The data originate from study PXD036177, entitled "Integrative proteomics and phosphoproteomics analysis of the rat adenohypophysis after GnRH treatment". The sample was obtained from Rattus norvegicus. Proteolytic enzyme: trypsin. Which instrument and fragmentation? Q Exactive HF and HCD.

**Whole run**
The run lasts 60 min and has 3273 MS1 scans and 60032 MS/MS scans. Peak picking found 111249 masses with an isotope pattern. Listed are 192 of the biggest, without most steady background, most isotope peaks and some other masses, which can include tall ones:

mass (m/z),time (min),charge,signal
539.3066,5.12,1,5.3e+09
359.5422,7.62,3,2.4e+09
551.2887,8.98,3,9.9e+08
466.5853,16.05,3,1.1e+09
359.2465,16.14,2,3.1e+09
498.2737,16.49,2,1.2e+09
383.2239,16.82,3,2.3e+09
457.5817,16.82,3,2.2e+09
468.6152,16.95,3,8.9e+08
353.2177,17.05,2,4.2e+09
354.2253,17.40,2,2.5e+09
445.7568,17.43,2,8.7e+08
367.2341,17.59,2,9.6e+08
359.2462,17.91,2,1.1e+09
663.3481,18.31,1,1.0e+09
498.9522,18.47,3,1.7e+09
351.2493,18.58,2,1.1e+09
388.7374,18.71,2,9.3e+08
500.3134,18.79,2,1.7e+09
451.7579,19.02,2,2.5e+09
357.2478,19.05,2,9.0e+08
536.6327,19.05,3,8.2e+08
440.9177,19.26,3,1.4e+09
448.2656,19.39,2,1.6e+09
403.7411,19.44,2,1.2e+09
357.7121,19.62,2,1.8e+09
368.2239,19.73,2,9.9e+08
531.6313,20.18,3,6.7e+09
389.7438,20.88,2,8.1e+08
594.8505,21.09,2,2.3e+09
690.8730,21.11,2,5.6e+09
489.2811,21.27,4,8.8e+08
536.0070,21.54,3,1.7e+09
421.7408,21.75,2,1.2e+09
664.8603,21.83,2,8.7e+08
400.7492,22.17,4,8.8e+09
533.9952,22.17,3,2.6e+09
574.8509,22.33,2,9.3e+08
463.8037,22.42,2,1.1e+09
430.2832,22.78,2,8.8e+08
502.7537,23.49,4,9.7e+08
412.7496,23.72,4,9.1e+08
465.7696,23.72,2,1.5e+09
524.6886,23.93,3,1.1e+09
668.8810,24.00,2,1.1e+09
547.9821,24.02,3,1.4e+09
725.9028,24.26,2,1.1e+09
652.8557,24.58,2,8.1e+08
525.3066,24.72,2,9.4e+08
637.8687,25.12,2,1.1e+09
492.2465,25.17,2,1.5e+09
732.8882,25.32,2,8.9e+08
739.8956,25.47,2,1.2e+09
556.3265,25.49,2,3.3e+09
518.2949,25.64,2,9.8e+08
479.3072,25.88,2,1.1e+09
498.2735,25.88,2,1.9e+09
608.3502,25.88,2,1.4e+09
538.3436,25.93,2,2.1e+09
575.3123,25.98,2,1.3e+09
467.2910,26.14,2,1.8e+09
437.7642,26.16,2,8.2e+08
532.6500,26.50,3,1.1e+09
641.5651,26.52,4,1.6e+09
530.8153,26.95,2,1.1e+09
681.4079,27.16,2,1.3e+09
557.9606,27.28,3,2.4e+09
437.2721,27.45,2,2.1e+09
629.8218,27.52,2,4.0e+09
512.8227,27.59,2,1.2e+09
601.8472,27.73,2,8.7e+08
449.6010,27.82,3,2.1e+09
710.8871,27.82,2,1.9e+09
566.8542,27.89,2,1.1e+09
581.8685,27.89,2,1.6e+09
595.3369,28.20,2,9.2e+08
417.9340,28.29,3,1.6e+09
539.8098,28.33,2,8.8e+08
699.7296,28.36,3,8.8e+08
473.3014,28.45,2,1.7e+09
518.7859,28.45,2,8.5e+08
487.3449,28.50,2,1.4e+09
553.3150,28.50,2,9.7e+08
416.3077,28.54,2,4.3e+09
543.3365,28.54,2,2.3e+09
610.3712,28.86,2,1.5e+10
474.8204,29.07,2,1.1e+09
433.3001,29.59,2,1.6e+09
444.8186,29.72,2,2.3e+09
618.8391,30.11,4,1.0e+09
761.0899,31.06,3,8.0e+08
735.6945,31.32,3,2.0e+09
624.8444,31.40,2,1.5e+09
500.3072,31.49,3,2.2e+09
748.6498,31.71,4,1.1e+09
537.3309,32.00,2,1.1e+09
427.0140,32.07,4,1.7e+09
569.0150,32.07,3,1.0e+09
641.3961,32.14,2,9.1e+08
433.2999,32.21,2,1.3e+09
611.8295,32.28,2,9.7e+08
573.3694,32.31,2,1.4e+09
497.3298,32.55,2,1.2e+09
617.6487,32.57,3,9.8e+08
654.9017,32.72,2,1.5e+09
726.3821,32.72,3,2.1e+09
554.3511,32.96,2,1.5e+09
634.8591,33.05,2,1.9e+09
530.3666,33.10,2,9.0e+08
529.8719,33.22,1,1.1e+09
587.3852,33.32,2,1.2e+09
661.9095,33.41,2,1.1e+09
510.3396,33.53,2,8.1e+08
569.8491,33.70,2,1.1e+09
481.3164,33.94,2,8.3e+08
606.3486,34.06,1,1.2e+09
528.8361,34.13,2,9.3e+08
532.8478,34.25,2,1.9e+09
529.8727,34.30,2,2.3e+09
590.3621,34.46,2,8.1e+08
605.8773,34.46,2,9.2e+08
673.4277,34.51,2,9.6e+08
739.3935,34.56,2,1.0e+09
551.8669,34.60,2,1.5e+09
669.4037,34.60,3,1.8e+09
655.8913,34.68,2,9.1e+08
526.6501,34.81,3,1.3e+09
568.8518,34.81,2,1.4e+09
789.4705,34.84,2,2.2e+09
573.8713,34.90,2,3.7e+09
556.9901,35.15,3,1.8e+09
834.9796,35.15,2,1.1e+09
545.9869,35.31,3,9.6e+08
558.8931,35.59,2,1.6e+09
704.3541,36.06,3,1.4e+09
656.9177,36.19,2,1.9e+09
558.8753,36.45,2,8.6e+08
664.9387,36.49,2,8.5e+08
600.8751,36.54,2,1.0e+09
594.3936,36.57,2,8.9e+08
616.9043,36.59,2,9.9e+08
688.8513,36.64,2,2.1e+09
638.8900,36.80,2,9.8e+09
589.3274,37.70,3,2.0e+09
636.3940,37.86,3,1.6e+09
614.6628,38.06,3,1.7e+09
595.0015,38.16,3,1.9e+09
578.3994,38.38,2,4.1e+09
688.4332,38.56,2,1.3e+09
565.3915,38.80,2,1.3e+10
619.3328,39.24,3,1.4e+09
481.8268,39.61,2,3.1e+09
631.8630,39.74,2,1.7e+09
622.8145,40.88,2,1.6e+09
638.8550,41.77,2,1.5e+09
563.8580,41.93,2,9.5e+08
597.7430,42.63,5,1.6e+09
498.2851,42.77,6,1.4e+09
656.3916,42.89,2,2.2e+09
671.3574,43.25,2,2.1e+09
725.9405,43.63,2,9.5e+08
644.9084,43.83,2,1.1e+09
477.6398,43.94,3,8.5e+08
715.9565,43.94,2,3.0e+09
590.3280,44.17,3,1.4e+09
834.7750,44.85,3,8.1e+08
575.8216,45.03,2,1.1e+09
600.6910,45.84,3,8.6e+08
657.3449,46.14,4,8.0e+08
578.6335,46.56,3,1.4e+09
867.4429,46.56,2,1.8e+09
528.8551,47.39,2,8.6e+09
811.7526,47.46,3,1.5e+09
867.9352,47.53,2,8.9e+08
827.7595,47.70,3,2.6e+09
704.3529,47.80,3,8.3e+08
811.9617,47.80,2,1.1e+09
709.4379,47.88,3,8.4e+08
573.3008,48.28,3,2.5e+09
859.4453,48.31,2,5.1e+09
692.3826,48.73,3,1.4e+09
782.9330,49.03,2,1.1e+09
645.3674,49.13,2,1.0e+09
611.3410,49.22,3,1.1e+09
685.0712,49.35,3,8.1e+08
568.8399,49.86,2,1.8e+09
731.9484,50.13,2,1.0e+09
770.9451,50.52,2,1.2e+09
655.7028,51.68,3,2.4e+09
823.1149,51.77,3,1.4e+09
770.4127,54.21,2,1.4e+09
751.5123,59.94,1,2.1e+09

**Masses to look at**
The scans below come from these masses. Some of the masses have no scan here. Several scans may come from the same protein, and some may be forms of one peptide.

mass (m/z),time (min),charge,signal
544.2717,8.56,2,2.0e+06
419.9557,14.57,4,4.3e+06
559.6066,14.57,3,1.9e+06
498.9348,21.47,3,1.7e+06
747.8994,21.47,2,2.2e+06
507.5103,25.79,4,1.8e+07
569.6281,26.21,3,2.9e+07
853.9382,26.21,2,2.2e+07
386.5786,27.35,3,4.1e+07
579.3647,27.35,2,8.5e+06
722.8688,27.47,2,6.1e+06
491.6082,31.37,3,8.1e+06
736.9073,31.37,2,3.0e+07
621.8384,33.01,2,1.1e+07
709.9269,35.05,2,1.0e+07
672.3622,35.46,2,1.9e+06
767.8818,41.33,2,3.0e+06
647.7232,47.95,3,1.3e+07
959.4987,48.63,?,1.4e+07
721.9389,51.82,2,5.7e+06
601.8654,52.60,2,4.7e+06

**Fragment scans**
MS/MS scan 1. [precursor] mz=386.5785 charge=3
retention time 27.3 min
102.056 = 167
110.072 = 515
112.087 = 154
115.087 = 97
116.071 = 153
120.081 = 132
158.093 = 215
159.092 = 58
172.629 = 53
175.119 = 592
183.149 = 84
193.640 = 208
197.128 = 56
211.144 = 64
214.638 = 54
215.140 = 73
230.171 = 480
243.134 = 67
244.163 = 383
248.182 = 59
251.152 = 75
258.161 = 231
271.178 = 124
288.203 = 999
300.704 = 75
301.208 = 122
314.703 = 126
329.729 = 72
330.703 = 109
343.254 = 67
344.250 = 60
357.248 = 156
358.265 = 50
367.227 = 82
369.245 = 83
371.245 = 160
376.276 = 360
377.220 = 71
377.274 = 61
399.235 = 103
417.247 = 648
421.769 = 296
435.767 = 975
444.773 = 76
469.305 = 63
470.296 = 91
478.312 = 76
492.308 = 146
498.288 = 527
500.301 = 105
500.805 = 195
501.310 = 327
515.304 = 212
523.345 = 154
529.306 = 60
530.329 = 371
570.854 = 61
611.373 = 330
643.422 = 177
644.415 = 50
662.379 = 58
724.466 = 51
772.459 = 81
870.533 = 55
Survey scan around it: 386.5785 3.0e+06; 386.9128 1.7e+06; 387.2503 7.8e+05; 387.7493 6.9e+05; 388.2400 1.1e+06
Assignment: (+229.16)-RELIELR - 0.99
Peak assignments:
E immonium: 102.056
R-NH3 immonium: 112.087
y1-NH3+: 158.093
y1+: 175.119
b1++: 193.640
internal-EL-CO: 215.140
intact tag: 230.171
internal-EL: 243.134
b2++: 258.161
y2-NH3+: 271.178
y2+: 288.203
b3++: 314.703
b4++: 371.245
y3-H2O+: 399.235
y3+: 417.247
b5++: 435.767
internal-LIEL: 469.305
b6++: 492.308
b2-NH3+: 498.288
y4+: 530.329
b3-NH3+: 611.373
y5+: 643.422
b4-NH3+: 724.466
y6+: 772.459
b5+: 870.533

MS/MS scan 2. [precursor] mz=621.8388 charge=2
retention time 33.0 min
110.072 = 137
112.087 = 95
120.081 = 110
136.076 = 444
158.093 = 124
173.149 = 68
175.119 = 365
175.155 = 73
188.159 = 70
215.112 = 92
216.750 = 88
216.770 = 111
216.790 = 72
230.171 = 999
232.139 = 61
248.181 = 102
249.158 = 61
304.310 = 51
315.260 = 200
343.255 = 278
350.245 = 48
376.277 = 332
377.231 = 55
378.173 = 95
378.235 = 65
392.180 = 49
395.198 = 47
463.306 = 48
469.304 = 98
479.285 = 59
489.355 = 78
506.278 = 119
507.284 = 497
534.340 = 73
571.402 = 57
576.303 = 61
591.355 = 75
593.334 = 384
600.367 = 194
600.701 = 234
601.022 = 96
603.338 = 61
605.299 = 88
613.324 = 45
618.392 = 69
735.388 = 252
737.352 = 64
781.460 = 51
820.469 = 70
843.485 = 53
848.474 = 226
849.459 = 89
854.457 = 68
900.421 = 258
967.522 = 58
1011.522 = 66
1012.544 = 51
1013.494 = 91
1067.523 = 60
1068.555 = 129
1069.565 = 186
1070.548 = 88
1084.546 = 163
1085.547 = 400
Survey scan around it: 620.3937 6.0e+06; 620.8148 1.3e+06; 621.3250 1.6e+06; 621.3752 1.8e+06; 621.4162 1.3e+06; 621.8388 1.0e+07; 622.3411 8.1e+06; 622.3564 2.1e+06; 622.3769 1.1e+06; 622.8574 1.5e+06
Assignment: (+229.16)-IYDNLYGR - 0.99
Peak assignments:
R-NH3 immonium: 112.087
Y immonium: 136.076
y1-NH3+: 158.093
y1+: 175.119
y2-NH3+: 215.112
intact tag: 230.171
y2+: 232.139
a1+: 315.260
b1+: 343.255
y3-NH3+: 378.173
y3+: 395.198
b3-H2O+: 603.338
y5-NH3+: 605.299
prec-NH3++: 613.324
b4+: 735.388
y6+: 737.352
b5+: 848.474
y7+: 900.421
b6+: 1011.522
b7+: 1068.555

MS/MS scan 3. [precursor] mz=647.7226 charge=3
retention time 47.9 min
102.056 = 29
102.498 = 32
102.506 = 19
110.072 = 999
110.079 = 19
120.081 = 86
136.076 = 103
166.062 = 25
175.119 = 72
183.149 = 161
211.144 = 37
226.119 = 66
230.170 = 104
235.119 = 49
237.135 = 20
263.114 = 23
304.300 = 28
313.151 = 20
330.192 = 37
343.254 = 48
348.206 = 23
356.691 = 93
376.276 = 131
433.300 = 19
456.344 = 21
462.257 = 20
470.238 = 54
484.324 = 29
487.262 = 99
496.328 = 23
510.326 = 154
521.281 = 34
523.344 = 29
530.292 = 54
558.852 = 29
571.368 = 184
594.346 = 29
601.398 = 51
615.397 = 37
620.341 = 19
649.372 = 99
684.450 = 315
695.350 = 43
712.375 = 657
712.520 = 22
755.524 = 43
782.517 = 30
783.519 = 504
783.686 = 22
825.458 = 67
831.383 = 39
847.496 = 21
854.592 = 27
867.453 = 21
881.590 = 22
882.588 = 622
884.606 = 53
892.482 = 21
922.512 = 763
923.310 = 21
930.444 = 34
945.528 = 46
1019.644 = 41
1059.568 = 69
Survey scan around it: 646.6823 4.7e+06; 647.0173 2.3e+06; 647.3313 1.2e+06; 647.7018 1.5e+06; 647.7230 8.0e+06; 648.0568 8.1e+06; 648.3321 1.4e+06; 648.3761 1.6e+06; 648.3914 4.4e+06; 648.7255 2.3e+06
Assignment: (+229.16)-LLDLVVHPIPQPSQR - 0.99
Peak assignments:
H immonium: 110.072
y1+: 175.119
internal-PI-CO: 183.149
internal-PI: 211.144
internal-PQ: 226.119
intact tag: 230.170
internal-HP: 235.119
internal-VH: 237.135
internal-QPS: 313.151
b1+: 343.254
internal-HPI: 348.206
y6++: 356.691
b2+: 456.344
y4-NH3+: 470.238
y4+: 487.262
b7++: 510.326
y9-H2O++: 521.281
y9++: 530.292
b8++: 558.852
b3+: 571.368
b9++: 615.397
internal-PIPQPS: 620.341
b4+: 684.450
y6-NH3+: 695.350
y6+: 712.375
a5+: 755.524
b5+: 783.519
y7+: 825.458
a6+: 854.592
b6+: 882.588
y8+: 922.512
b7+: 1019.644
y9+: 1059.568

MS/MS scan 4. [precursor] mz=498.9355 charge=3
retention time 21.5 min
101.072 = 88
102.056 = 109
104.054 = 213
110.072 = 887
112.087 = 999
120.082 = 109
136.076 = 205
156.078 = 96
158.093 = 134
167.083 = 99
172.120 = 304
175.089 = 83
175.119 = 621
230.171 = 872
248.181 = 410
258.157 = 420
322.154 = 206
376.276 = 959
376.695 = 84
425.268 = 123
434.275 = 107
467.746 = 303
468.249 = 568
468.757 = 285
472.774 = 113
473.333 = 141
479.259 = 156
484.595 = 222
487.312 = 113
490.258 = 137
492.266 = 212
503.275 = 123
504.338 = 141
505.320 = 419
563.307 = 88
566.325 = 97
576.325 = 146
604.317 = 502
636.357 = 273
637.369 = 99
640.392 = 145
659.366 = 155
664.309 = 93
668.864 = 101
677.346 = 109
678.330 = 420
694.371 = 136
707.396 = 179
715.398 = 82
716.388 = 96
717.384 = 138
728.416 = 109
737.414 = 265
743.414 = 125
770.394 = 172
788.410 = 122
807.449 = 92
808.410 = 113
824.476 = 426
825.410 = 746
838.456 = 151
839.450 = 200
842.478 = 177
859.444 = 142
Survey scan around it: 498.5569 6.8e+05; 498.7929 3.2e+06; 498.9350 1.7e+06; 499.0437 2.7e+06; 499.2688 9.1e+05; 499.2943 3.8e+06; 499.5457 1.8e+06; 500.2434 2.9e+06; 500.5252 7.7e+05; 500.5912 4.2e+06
Assignment: (+229.16)-SEGTPSAMEK(+229.16) - 0.99
Peak assignments:
E immonium: 102.056
M immonium: 104.054
intact tag: 230.171
y1+: 376.276
y2-H2O+: 487.312
b3+: 503.275
y2+: 505.320
a4+: 576.325
b4+: 604.317
y3+: 636.357
y4+: 707.396
b6-H2O+: 770.394
b6+: 788.410
b7+: 859.444

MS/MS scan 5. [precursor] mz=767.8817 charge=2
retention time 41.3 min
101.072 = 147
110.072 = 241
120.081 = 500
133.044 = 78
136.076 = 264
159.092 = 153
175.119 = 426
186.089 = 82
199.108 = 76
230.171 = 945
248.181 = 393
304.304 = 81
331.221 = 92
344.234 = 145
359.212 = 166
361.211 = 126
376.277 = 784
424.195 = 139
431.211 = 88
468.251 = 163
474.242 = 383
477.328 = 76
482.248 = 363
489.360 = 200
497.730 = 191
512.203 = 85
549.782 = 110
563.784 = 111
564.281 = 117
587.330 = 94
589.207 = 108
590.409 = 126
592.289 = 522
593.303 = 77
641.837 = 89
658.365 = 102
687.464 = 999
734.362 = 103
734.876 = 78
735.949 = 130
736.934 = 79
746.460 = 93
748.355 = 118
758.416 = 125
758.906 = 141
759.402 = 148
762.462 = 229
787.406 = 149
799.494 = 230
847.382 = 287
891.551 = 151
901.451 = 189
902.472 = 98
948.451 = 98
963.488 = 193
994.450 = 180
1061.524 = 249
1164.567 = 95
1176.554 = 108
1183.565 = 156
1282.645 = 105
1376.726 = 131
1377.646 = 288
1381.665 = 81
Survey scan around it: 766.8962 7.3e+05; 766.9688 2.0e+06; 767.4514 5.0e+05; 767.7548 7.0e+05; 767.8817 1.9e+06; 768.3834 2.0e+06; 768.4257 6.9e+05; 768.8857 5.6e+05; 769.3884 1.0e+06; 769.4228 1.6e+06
Assignment: (+229.16)-EDLAENWC(+57.02)LR - 0.99
Peak assignments:
C(cam) immonium: 133.044
W immonium: 159.092
y1+: 175.119
intact tag: 230.171
a1+: 331.221
b1+: 359.212
y3-NH3+: 431.211
b2+: 474.242
b3+: 587.330
b4+: 658.365
y5+: 748.355
b5+: 787.406
b6+: 901.451
y7+: 948.451
y8+: 1061.524
y9+: 1176.554

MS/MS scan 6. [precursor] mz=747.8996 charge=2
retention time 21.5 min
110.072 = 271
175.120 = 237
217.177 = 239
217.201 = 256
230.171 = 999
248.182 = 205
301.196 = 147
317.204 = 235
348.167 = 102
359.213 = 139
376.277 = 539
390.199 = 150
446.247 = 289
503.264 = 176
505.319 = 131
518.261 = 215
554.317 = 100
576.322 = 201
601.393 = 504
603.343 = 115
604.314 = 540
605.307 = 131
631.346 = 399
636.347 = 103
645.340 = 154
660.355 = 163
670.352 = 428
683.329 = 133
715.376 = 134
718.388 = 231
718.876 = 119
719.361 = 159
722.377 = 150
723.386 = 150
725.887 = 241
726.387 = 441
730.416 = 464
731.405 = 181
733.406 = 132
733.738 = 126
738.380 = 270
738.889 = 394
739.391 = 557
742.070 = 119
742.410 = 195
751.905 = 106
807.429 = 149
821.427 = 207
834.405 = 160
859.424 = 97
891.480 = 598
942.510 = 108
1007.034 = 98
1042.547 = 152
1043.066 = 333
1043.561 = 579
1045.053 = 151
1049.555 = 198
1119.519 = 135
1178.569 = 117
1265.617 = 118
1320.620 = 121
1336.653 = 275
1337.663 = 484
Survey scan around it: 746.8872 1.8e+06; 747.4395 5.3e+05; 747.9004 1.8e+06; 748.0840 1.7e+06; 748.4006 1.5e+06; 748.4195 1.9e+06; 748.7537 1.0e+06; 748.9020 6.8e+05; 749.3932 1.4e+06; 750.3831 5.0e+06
Same neutral mass as scan 4, in a different charge state and at about the same time. The peaks in common include that scan's b3+, b4+, b7+, y1+, y2+ and y3+.
Assignment: (+229.16)-SEGTPSAMEK(+229.16) - 0.99
Peak assignments:
intact tag: 230.171
b1+: 317.204
y1+: 376.277
b2+: 446.247
b3+: 503.264
y2+: 505.319
a4+: 576.322
b4+: 604.314
y3+: 636.347
prec-H2O++: 738.889
prec-NH3++: 739.391
b7+: 859.424
y6+: 891.480
y8+: 1049.555
b9+: 1119.519
y9+: 1178.569

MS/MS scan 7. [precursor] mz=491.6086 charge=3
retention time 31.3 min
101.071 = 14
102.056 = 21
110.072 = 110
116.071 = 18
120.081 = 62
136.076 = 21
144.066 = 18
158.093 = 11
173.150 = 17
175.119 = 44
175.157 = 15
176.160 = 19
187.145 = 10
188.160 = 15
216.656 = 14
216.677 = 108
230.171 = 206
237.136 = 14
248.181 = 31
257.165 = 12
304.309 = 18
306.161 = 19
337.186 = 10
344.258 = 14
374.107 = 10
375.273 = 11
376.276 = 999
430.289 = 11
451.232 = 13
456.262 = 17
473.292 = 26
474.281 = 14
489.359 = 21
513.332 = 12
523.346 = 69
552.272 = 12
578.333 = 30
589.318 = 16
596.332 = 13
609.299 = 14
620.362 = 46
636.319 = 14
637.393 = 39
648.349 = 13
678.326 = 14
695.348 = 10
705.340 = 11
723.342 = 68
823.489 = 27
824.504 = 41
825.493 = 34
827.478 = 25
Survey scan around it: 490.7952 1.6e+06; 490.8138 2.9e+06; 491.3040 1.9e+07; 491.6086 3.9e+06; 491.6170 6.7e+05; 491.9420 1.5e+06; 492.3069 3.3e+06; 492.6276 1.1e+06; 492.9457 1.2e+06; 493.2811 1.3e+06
Assignment: (+42.01)-TAVHTGNINFK(+229.16) - 0.99
Peak assignments:
H immonium: 110.072
a1+: 116.071
F immonium: 120.081
b1+: 144.066
intact tag: 230.171
internal-VH: 237.136
y1+: 376.276
b4+: 451.232
y2+: 523.346
b5+: 552.272
b6+: 609.299
y3-NH3+: 620.362
y3+: 637.393
a7+: 695.348
b7-H2O+: 705.340
b7+: 723.342

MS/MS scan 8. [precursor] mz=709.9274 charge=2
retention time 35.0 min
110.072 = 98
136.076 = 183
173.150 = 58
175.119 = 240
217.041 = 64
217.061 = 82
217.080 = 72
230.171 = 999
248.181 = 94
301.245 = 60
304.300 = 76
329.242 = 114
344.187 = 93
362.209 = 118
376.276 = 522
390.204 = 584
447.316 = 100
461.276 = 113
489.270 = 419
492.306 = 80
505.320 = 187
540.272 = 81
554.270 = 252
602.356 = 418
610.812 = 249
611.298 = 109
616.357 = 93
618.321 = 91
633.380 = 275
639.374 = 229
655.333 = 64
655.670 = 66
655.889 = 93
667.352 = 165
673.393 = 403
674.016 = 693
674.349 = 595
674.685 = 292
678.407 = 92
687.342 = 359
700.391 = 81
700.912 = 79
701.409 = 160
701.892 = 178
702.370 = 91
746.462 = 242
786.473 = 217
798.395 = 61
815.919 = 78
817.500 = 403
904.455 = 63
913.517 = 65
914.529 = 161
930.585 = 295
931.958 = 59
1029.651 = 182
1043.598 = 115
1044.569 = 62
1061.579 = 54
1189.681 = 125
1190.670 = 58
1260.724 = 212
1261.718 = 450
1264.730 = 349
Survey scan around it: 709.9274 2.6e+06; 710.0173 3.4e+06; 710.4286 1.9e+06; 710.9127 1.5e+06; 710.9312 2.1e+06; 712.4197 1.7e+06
Assignment: (+229.16)-C(+57.02)VIALQEK(+229.16) - 0.99
Peak assignments:
intact tag: 230.171
a1+: 362.209
y1+: 376.276
b1+: 390.204
a2+: 461.276
b2+: 489.270
y2+: 505.320
b3+: 602.356
y3-NH3+: 616.357
y3+: 633.380
b4+: 673.393
prec-NH3++: 701.409
y4+: 746.462
b5+: 786.473
y5+: 817.500
b6+: 914.529
y6+: 930.585
y7+: 1029.651

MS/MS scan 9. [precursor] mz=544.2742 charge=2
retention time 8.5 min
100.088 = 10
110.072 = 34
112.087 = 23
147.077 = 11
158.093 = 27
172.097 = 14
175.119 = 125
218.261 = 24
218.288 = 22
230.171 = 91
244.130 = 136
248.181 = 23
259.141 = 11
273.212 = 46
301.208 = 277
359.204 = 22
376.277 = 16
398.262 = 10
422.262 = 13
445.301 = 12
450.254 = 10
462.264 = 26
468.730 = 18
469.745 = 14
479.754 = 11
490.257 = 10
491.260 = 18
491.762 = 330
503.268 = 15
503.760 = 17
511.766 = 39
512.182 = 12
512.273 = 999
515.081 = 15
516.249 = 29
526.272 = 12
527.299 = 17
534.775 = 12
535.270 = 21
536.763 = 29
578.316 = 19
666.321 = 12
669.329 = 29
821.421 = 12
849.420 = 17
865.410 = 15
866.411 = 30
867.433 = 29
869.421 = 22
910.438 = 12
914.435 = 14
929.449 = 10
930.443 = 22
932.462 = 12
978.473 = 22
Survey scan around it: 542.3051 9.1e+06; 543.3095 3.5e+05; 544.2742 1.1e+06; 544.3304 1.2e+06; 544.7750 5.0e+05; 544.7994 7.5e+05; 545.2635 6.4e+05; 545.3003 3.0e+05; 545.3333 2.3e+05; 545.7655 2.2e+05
Assignment: (+229.16)-GYQM(+15.99)STR - 0.90
Peak assignments:
R-NH3 immonium: 112.087
y1-NH3+: 158.093
y1+: 175.119
intact tag: 230.171
y2-NH3+: 259.141
a2+: 422.262
b2+: 450.254
prec-CH4SO++: 512.273
prec-H2O++: 535.270
b3+: 578.316

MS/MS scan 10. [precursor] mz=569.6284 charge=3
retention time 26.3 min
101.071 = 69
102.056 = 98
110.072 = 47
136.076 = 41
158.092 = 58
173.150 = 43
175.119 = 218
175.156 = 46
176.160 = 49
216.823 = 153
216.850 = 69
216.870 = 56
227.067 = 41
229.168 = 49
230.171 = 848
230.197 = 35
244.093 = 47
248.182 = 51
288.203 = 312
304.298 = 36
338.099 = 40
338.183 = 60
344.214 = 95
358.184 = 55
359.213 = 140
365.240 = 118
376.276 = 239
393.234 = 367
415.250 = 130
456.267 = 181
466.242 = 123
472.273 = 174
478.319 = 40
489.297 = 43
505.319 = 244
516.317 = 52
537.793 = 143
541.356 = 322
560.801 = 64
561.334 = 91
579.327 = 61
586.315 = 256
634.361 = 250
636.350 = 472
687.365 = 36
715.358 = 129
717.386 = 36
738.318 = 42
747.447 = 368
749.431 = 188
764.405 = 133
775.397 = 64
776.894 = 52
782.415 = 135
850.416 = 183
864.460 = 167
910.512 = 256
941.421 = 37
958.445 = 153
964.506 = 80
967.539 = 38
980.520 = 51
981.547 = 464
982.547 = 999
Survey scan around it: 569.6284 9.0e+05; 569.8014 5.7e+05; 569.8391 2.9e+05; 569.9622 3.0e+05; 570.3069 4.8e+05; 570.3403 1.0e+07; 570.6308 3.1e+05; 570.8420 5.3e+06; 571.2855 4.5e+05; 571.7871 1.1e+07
Assignment: (+229.16)-NAGNEQDLGIQYR - 0.99
Peak assignments:
Q immonium: 101.071
E immonium: 102.056
Y immonium: 136.076
y1-NH3+: 158.092
y1+: 175.119
intact tag: 230.171
y2+: 338.183
b1+: 344.214
b2+: 415.250
y3+: 466.242
b3+: 472.273
y4+: 579.327
b4+: 586.315
y5+: 636.350
a5+: 687.365
b5+: 715.358
y6+: 749.431
y7+: 864.460
b7-NH3+: 941.421
b7+: 958.445

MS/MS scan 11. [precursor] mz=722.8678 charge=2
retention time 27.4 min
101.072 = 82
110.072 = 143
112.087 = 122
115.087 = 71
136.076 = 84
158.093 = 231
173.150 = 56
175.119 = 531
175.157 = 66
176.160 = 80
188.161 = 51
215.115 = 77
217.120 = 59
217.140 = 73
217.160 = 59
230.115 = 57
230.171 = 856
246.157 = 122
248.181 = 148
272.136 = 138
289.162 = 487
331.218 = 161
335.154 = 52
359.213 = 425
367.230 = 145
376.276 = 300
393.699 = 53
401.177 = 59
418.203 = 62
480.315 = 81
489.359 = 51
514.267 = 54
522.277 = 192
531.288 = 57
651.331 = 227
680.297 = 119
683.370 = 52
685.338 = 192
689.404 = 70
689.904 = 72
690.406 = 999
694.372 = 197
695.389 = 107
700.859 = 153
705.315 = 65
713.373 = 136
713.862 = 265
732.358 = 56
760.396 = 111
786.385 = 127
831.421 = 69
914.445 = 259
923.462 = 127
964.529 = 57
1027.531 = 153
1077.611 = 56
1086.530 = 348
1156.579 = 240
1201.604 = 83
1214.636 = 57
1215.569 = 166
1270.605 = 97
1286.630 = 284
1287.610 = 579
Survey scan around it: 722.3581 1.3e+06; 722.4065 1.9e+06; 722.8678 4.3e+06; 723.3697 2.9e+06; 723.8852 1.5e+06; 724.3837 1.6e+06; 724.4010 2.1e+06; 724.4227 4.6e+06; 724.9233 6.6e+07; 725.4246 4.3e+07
Assignment: (+229.16)-EYYTQLEGGR - 0.99
Peak assignments:
Q immonium: 101.072
R-NH3 immonium: 112.087
Y immonium: 136.076
y1-NH3+: 158.093
y1+: 175.119
y2-NH3+: 215.115
internal-TQ: 230.115
intact tag: 230.171
y3-NH3+: 272.136
y3+: 289.162
a1+: 331.218
b1+: 359.213
y4-NH3+: 401.177
y4+: 418.203
y5-NH3+: 514.267
b2+: 522.277
y5+: 531.288
b3+: 685.338
prec-H2O++: 713.862
y7+: 760.396
b4+: 786.385
b5+: 914.445
y8+: 923.462
b6+: 1027.531
y9+: 1086.530
b7+: 1156.579
b9+: 1270.605

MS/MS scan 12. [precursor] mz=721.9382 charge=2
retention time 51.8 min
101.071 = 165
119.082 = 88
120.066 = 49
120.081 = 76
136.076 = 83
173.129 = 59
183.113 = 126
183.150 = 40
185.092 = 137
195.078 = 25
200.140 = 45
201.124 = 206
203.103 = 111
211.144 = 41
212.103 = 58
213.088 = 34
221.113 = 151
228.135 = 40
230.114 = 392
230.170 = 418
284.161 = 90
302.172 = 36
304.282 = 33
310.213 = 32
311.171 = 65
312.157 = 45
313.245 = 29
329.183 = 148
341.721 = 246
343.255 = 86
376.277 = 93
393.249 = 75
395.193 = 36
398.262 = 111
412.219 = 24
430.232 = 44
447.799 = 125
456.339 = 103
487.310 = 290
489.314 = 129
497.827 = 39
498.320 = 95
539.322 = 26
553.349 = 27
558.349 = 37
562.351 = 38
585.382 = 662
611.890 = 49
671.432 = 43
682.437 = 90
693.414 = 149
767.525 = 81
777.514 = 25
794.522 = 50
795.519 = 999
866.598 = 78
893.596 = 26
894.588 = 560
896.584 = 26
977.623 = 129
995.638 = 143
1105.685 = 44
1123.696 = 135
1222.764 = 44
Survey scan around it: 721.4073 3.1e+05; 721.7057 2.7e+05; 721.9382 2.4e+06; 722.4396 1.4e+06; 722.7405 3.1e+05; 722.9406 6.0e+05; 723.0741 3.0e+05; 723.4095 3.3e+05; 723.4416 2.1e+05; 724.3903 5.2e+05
Assignment: (+229.16)-LLEPLVTQVTT - 0.99
Peak assignments:
Q immonium: 101.071
y1+: 120.066
internal-VT-CO: 173.129
internal-VT-H2O: 183.113
internal-PL-CO: 183.150
internal-QV-CO: 200.140
internal-VT: 201.124
y2-H2O+: 203.103
internal-PL: 211.144
internal-TQ-H2O: 212.103
y2+: 221.113
internal-QV: 228.135
internal-TQ: 230.114
intact tag: 230.170
y3-H2O+: 302.172
internal-PLV: 310.213
internal-VTQ-H2O: 311.171
internal-VTQ: 329.183
b1+: 343.255
y4-H2O+: 430.232
b2+: 456.339
internal-PLVTQ: 539.322
b3+: 585.382
b4+: 682.437
a5+: 767.525
b5-H2O+: 777.514
b5+: 795.519
a6+: 866.598
b6+: 894.588
b7-H2O+: 977.623
b7+: 995.638
b8-H2O+: 1105.685
b8+: 1123.696
b9+: 1222.764

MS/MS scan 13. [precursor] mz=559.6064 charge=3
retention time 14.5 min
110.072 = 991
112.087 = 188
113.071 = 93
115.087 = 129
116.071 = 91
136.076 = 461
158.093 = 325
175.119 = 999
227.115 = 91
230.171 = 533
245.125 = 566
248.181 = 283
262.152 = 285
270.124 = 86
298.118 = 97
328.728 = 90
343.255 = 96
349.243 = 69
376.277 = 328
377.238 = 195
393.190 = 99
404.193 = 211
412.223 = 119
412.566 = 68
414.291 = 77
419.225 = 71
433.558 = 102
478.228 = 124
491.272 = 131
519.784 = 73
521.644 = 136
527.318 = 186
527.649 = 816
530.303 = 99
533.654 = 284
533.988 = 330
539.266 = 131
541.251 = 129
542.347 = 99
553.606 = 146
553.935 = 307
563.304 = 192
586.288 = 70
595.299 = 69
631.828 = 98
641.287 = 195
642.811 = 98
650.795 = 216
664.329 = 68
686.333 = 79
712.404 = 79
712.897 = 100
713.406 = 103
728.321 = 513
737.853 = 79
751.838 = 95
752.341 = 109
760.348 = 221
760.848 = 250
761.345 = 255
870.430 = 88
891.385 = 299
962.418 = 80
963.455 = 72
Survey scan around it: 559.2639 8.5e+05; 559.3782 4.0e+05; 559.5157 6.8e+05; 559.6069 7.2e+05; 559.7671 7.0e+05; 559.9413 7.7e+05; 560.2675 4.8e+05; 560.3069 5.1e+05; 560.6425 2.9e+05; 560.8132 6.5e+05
Assignment: (+229.16)-FPSHGDREESMR - 0.90
Peak assignments:
H immonium: 110.072
R-NH3 immonium: 112.087
y1-NH3+: 158.093
y1+: 175.119
intact tag: 230.171
a1+: 349.243
b1+: 377.238
y3+: 393.190
y6++: 404.193
prec-H2O+++: 553.606
prec-NH3+++: 553.935
b9++: 642.811
y11++: 650.795
b10++: 686.333
b11++: 751.838
b11++ isotope: 752.341
b6+: 870.430

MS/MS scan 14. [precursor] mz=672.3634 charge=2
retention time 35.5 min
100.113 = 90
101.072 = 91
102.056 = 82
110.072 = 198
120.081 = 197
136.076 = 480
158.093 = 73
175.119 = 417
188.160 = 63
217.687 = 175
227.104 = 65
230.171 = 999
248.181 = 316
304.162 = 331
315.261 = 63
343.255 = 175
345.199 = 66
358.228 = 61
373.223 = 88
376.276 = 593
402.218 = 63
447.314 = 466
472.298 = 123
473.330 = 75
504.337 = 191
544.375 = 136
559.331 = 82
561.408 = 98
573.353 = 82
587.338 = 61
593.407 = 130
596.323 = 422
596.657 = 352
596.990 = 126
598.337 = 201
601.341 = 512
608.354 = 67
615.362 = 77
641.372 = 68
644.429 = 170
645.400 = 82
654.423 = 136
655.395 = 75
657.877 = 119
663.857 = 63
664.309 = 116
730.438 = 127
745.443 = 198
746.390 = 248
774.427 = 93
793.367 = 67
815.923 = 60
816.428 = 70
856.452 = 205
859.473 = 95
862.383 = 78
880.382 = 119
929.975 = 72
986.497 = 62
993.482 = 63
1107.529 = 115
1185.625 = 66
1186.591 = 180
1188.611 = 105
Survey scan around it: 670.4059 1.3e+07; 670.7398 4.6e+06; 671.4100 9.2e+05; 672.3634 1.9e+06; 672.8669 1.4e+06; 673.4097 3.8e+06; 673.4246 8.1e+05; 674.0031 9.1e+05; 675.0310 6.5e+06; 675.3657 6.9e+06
Assignment: (+229.16)-QSSVDIYFR - 0.95
Peak assignments:
Q immonium: 101.072
F immonium: 120.081
Y immonium: 136.076
y1-NH3+: 158.093
y1+: 175.119
intact tag: 230.171
b1+: 358.228
y4+: 598.337
b5+: 746.390
b6+: 859.473
y8+: 986.497

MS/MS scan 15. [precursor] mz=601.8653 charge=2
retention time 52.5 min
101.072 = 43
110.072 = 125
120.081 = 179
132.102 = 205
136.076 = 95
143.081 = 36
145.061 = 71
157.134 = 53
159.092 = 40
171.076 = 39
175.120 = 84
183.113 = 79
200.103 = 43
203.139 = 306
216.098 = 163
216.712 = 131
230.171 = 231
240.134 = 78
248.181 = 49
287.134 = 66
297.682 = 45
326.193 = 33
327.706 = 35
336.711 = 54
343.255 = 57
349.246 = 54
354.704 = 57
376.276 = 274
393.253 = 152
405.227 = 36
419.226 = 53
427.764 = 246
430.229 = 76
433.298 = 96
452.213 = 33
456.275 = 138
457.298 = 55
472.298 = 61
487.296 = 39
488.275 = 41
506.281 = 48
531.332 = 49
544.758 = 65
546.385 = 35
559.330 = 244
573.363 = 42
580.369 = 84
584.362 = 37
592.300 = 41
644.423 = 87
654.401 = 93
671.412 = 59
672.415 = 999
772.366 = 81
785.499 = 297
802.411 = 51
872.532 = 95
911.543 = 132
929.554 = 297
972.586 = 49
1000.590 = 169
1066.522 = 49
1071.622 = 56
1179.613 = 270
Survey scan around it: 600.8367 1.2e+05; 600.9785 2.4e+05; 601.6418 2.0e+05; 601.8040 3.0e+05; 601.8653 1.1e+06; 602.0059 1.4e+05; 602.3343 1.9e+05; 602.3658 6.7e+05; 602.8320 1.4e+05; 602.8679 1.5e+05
Assignment: (+229.16)-LESIISGAAL - 0.99
Peak assignments:
y1+: 132.102
internal-AA: 143.081
internal-SG: 145.061
internal-GAA: 200.103
y2+: 203.139
internal-SGA: 216.098
intact tag: 230.171
internal-SGAA: 287.134
b1+: 343.255
b2+: 472.298
a3+: 531.332
b3+: 559.330
a4+: 644.423
b4-H2O+: 654.401
b4+: 672.415
b5+: 785.499
b6+: 872.532
b7-H2O+: 911.543
b7+: 929.554
b8+: 1000.590
b9+: 1071.622

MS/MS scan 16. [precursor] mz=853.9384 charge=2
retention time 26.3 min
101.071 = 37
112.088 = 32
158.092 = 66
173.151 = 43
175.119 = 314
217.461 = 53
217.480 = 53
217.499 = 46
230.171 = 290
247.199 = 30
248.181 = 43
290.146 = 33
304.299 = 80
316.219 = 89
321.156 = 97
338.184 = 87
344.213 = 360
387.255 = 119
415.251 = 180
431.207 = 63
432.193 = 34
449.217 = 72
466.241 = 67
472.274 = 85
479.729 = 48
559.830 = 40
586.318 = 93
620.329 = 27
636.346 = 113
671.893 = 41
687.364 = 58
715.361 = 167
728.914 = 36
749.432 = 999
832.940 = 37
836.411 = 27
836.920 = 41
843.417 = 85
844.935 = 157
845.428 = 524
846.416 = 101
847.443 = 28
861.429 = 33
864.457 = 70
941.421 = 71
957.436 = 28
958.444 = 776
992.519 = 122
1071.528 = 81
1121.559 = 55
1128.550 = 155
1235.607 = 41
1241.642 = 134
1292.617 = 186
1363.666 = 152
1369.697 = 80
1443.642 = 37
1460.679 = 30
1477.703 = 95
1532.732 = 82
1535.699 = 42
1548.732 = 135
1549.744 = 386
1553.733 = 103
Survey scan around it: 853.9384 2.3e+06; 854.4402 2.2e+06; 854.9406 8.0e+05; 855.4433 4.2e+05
Same neutral mass as scan 10, in a different charge state and at about the same time. Shared peaks include scan 10's b5+, b7+, y1+, y2+, y3+, y5+, y6+ and y7+.
Assignment: (+229.16)-NAGNEQDLGIQYR - 0.99
Peak assignments:
Q immonium: 101.071
R-NH3 immonium: 112.088
y1-NH3+: 158.092
y1+: 175.119
intact tag: 230.171
a1+: 316.219
y2-NH3+: 321.156
y2+: 338.184
b1+: 344.213
a2+: 387.255
b2+: 415.251
y3-NH3+: 449.217
y3+: 466.241
b3+: 472.274
b4+: 586.318
y5+: 636.346
a5+: 687.364
b5+: 715.361
y6+: 749.432
b6+: 843.417
prec-H2O++: 844.935
prec-NH3++: 845.428
y7-NH3+: 847.443
y7+: 864.457
b7-NH3+: 941.421
b7+: 958.444
y8+: 992.519
b8+: 1071.528
y9+: 1121.559
b9+: 1128.550
y10+: 1235.607
b10+: 1241.642
y11+: 1292.617
y12+: 1363.666
b11+: 1369.697

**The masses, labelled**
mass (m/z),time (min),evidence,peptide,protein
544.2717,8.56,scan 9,(+229.16)-GYQM(+15.99)STR,Grin1 (or a close relative)
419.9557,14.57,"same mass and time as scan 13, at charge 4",(+229.16)-FPSHGDREESMR,Ahctf1
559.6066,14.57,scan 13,(+229.16)-FPSHGDREESMR,Ahctf1
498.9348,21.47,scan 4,(+229.16)-SEGTPSAMEK(+229.16),Ahctf1
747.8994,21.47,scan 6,(+229.16)-SEGTPSAMEK(+229.16),Ahctf1
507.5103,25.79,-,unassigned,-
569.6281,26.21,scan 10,(+229.16)-NAGNEQDLGIQYR,Ctnna1
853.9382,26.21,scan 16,(+229.16)-NAGNEQDLGIQYR,Ctnna1
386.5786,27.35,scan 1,(+229.16)-RELIELR,Tfg
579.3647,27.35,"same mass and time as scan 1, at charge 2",(+229.16)-RELIELR,Tfg
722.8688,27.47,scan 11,(+229.16)-EYYTQLEGGR,Ahctf1
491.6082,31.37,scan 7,(+42.01)-TAVHTGNINFK(+229.16),Ctnna1
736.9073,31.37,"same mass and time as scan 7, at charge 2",(+42.01)-TAVHTGNINFK(+229.16),Ctnna1
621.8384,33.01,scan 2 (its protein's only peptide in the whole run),(+229.16)-IYDNLYGR,Gpld1 (rests on one peptide)
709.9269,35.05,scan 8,(+229.16)-C(+57.02)VIALQEK(+229.16),Ctnna1
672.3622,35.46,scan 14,(+229.16)-QSSVDIYFR,Grin1 (or a close relative)
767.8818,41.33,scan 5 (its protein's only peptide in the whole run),(+229.16)-EDLAENWC(+57.02)LR,Alg1 (rests on one peptide)
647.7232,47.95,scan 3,(+229.16)-LLDLVVHPIPQPSQR,Ahctf1
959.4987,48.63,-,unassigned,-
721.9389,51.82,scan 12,(+229.16)-LLEPLVTQVTT,Ctnna1
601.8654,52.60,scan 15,(+229.16)-LESIISGAAL,Ctnna1

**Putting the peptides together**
- Scans 3, 4, 6, 11 and 13: 4 peptides of AT hook containing transcription factor 1 (Ahctf1, A0A0G2K160). These scans cover residues 327-336, 432-443, 1189-1203 and 1447-1456 of its 2312 residues.
- Scans 7, 8, 10, 12, 15 and 16: 5 peptides of Catenin alpha-1 (Ctnna1, Q5U302). These scans cover residues 16-26, 42-52, 180-192, 325-334 and 542-549 of its 922 residues.
- Scans 9 and 14: 2 peptides of Isoform B of Glutamate receptor ionotropic, NMDA 1 (Grin1, P35439-2). These scans cover residues 412-418 and 707-715 of its 959 residues. Each could also come from a close relative.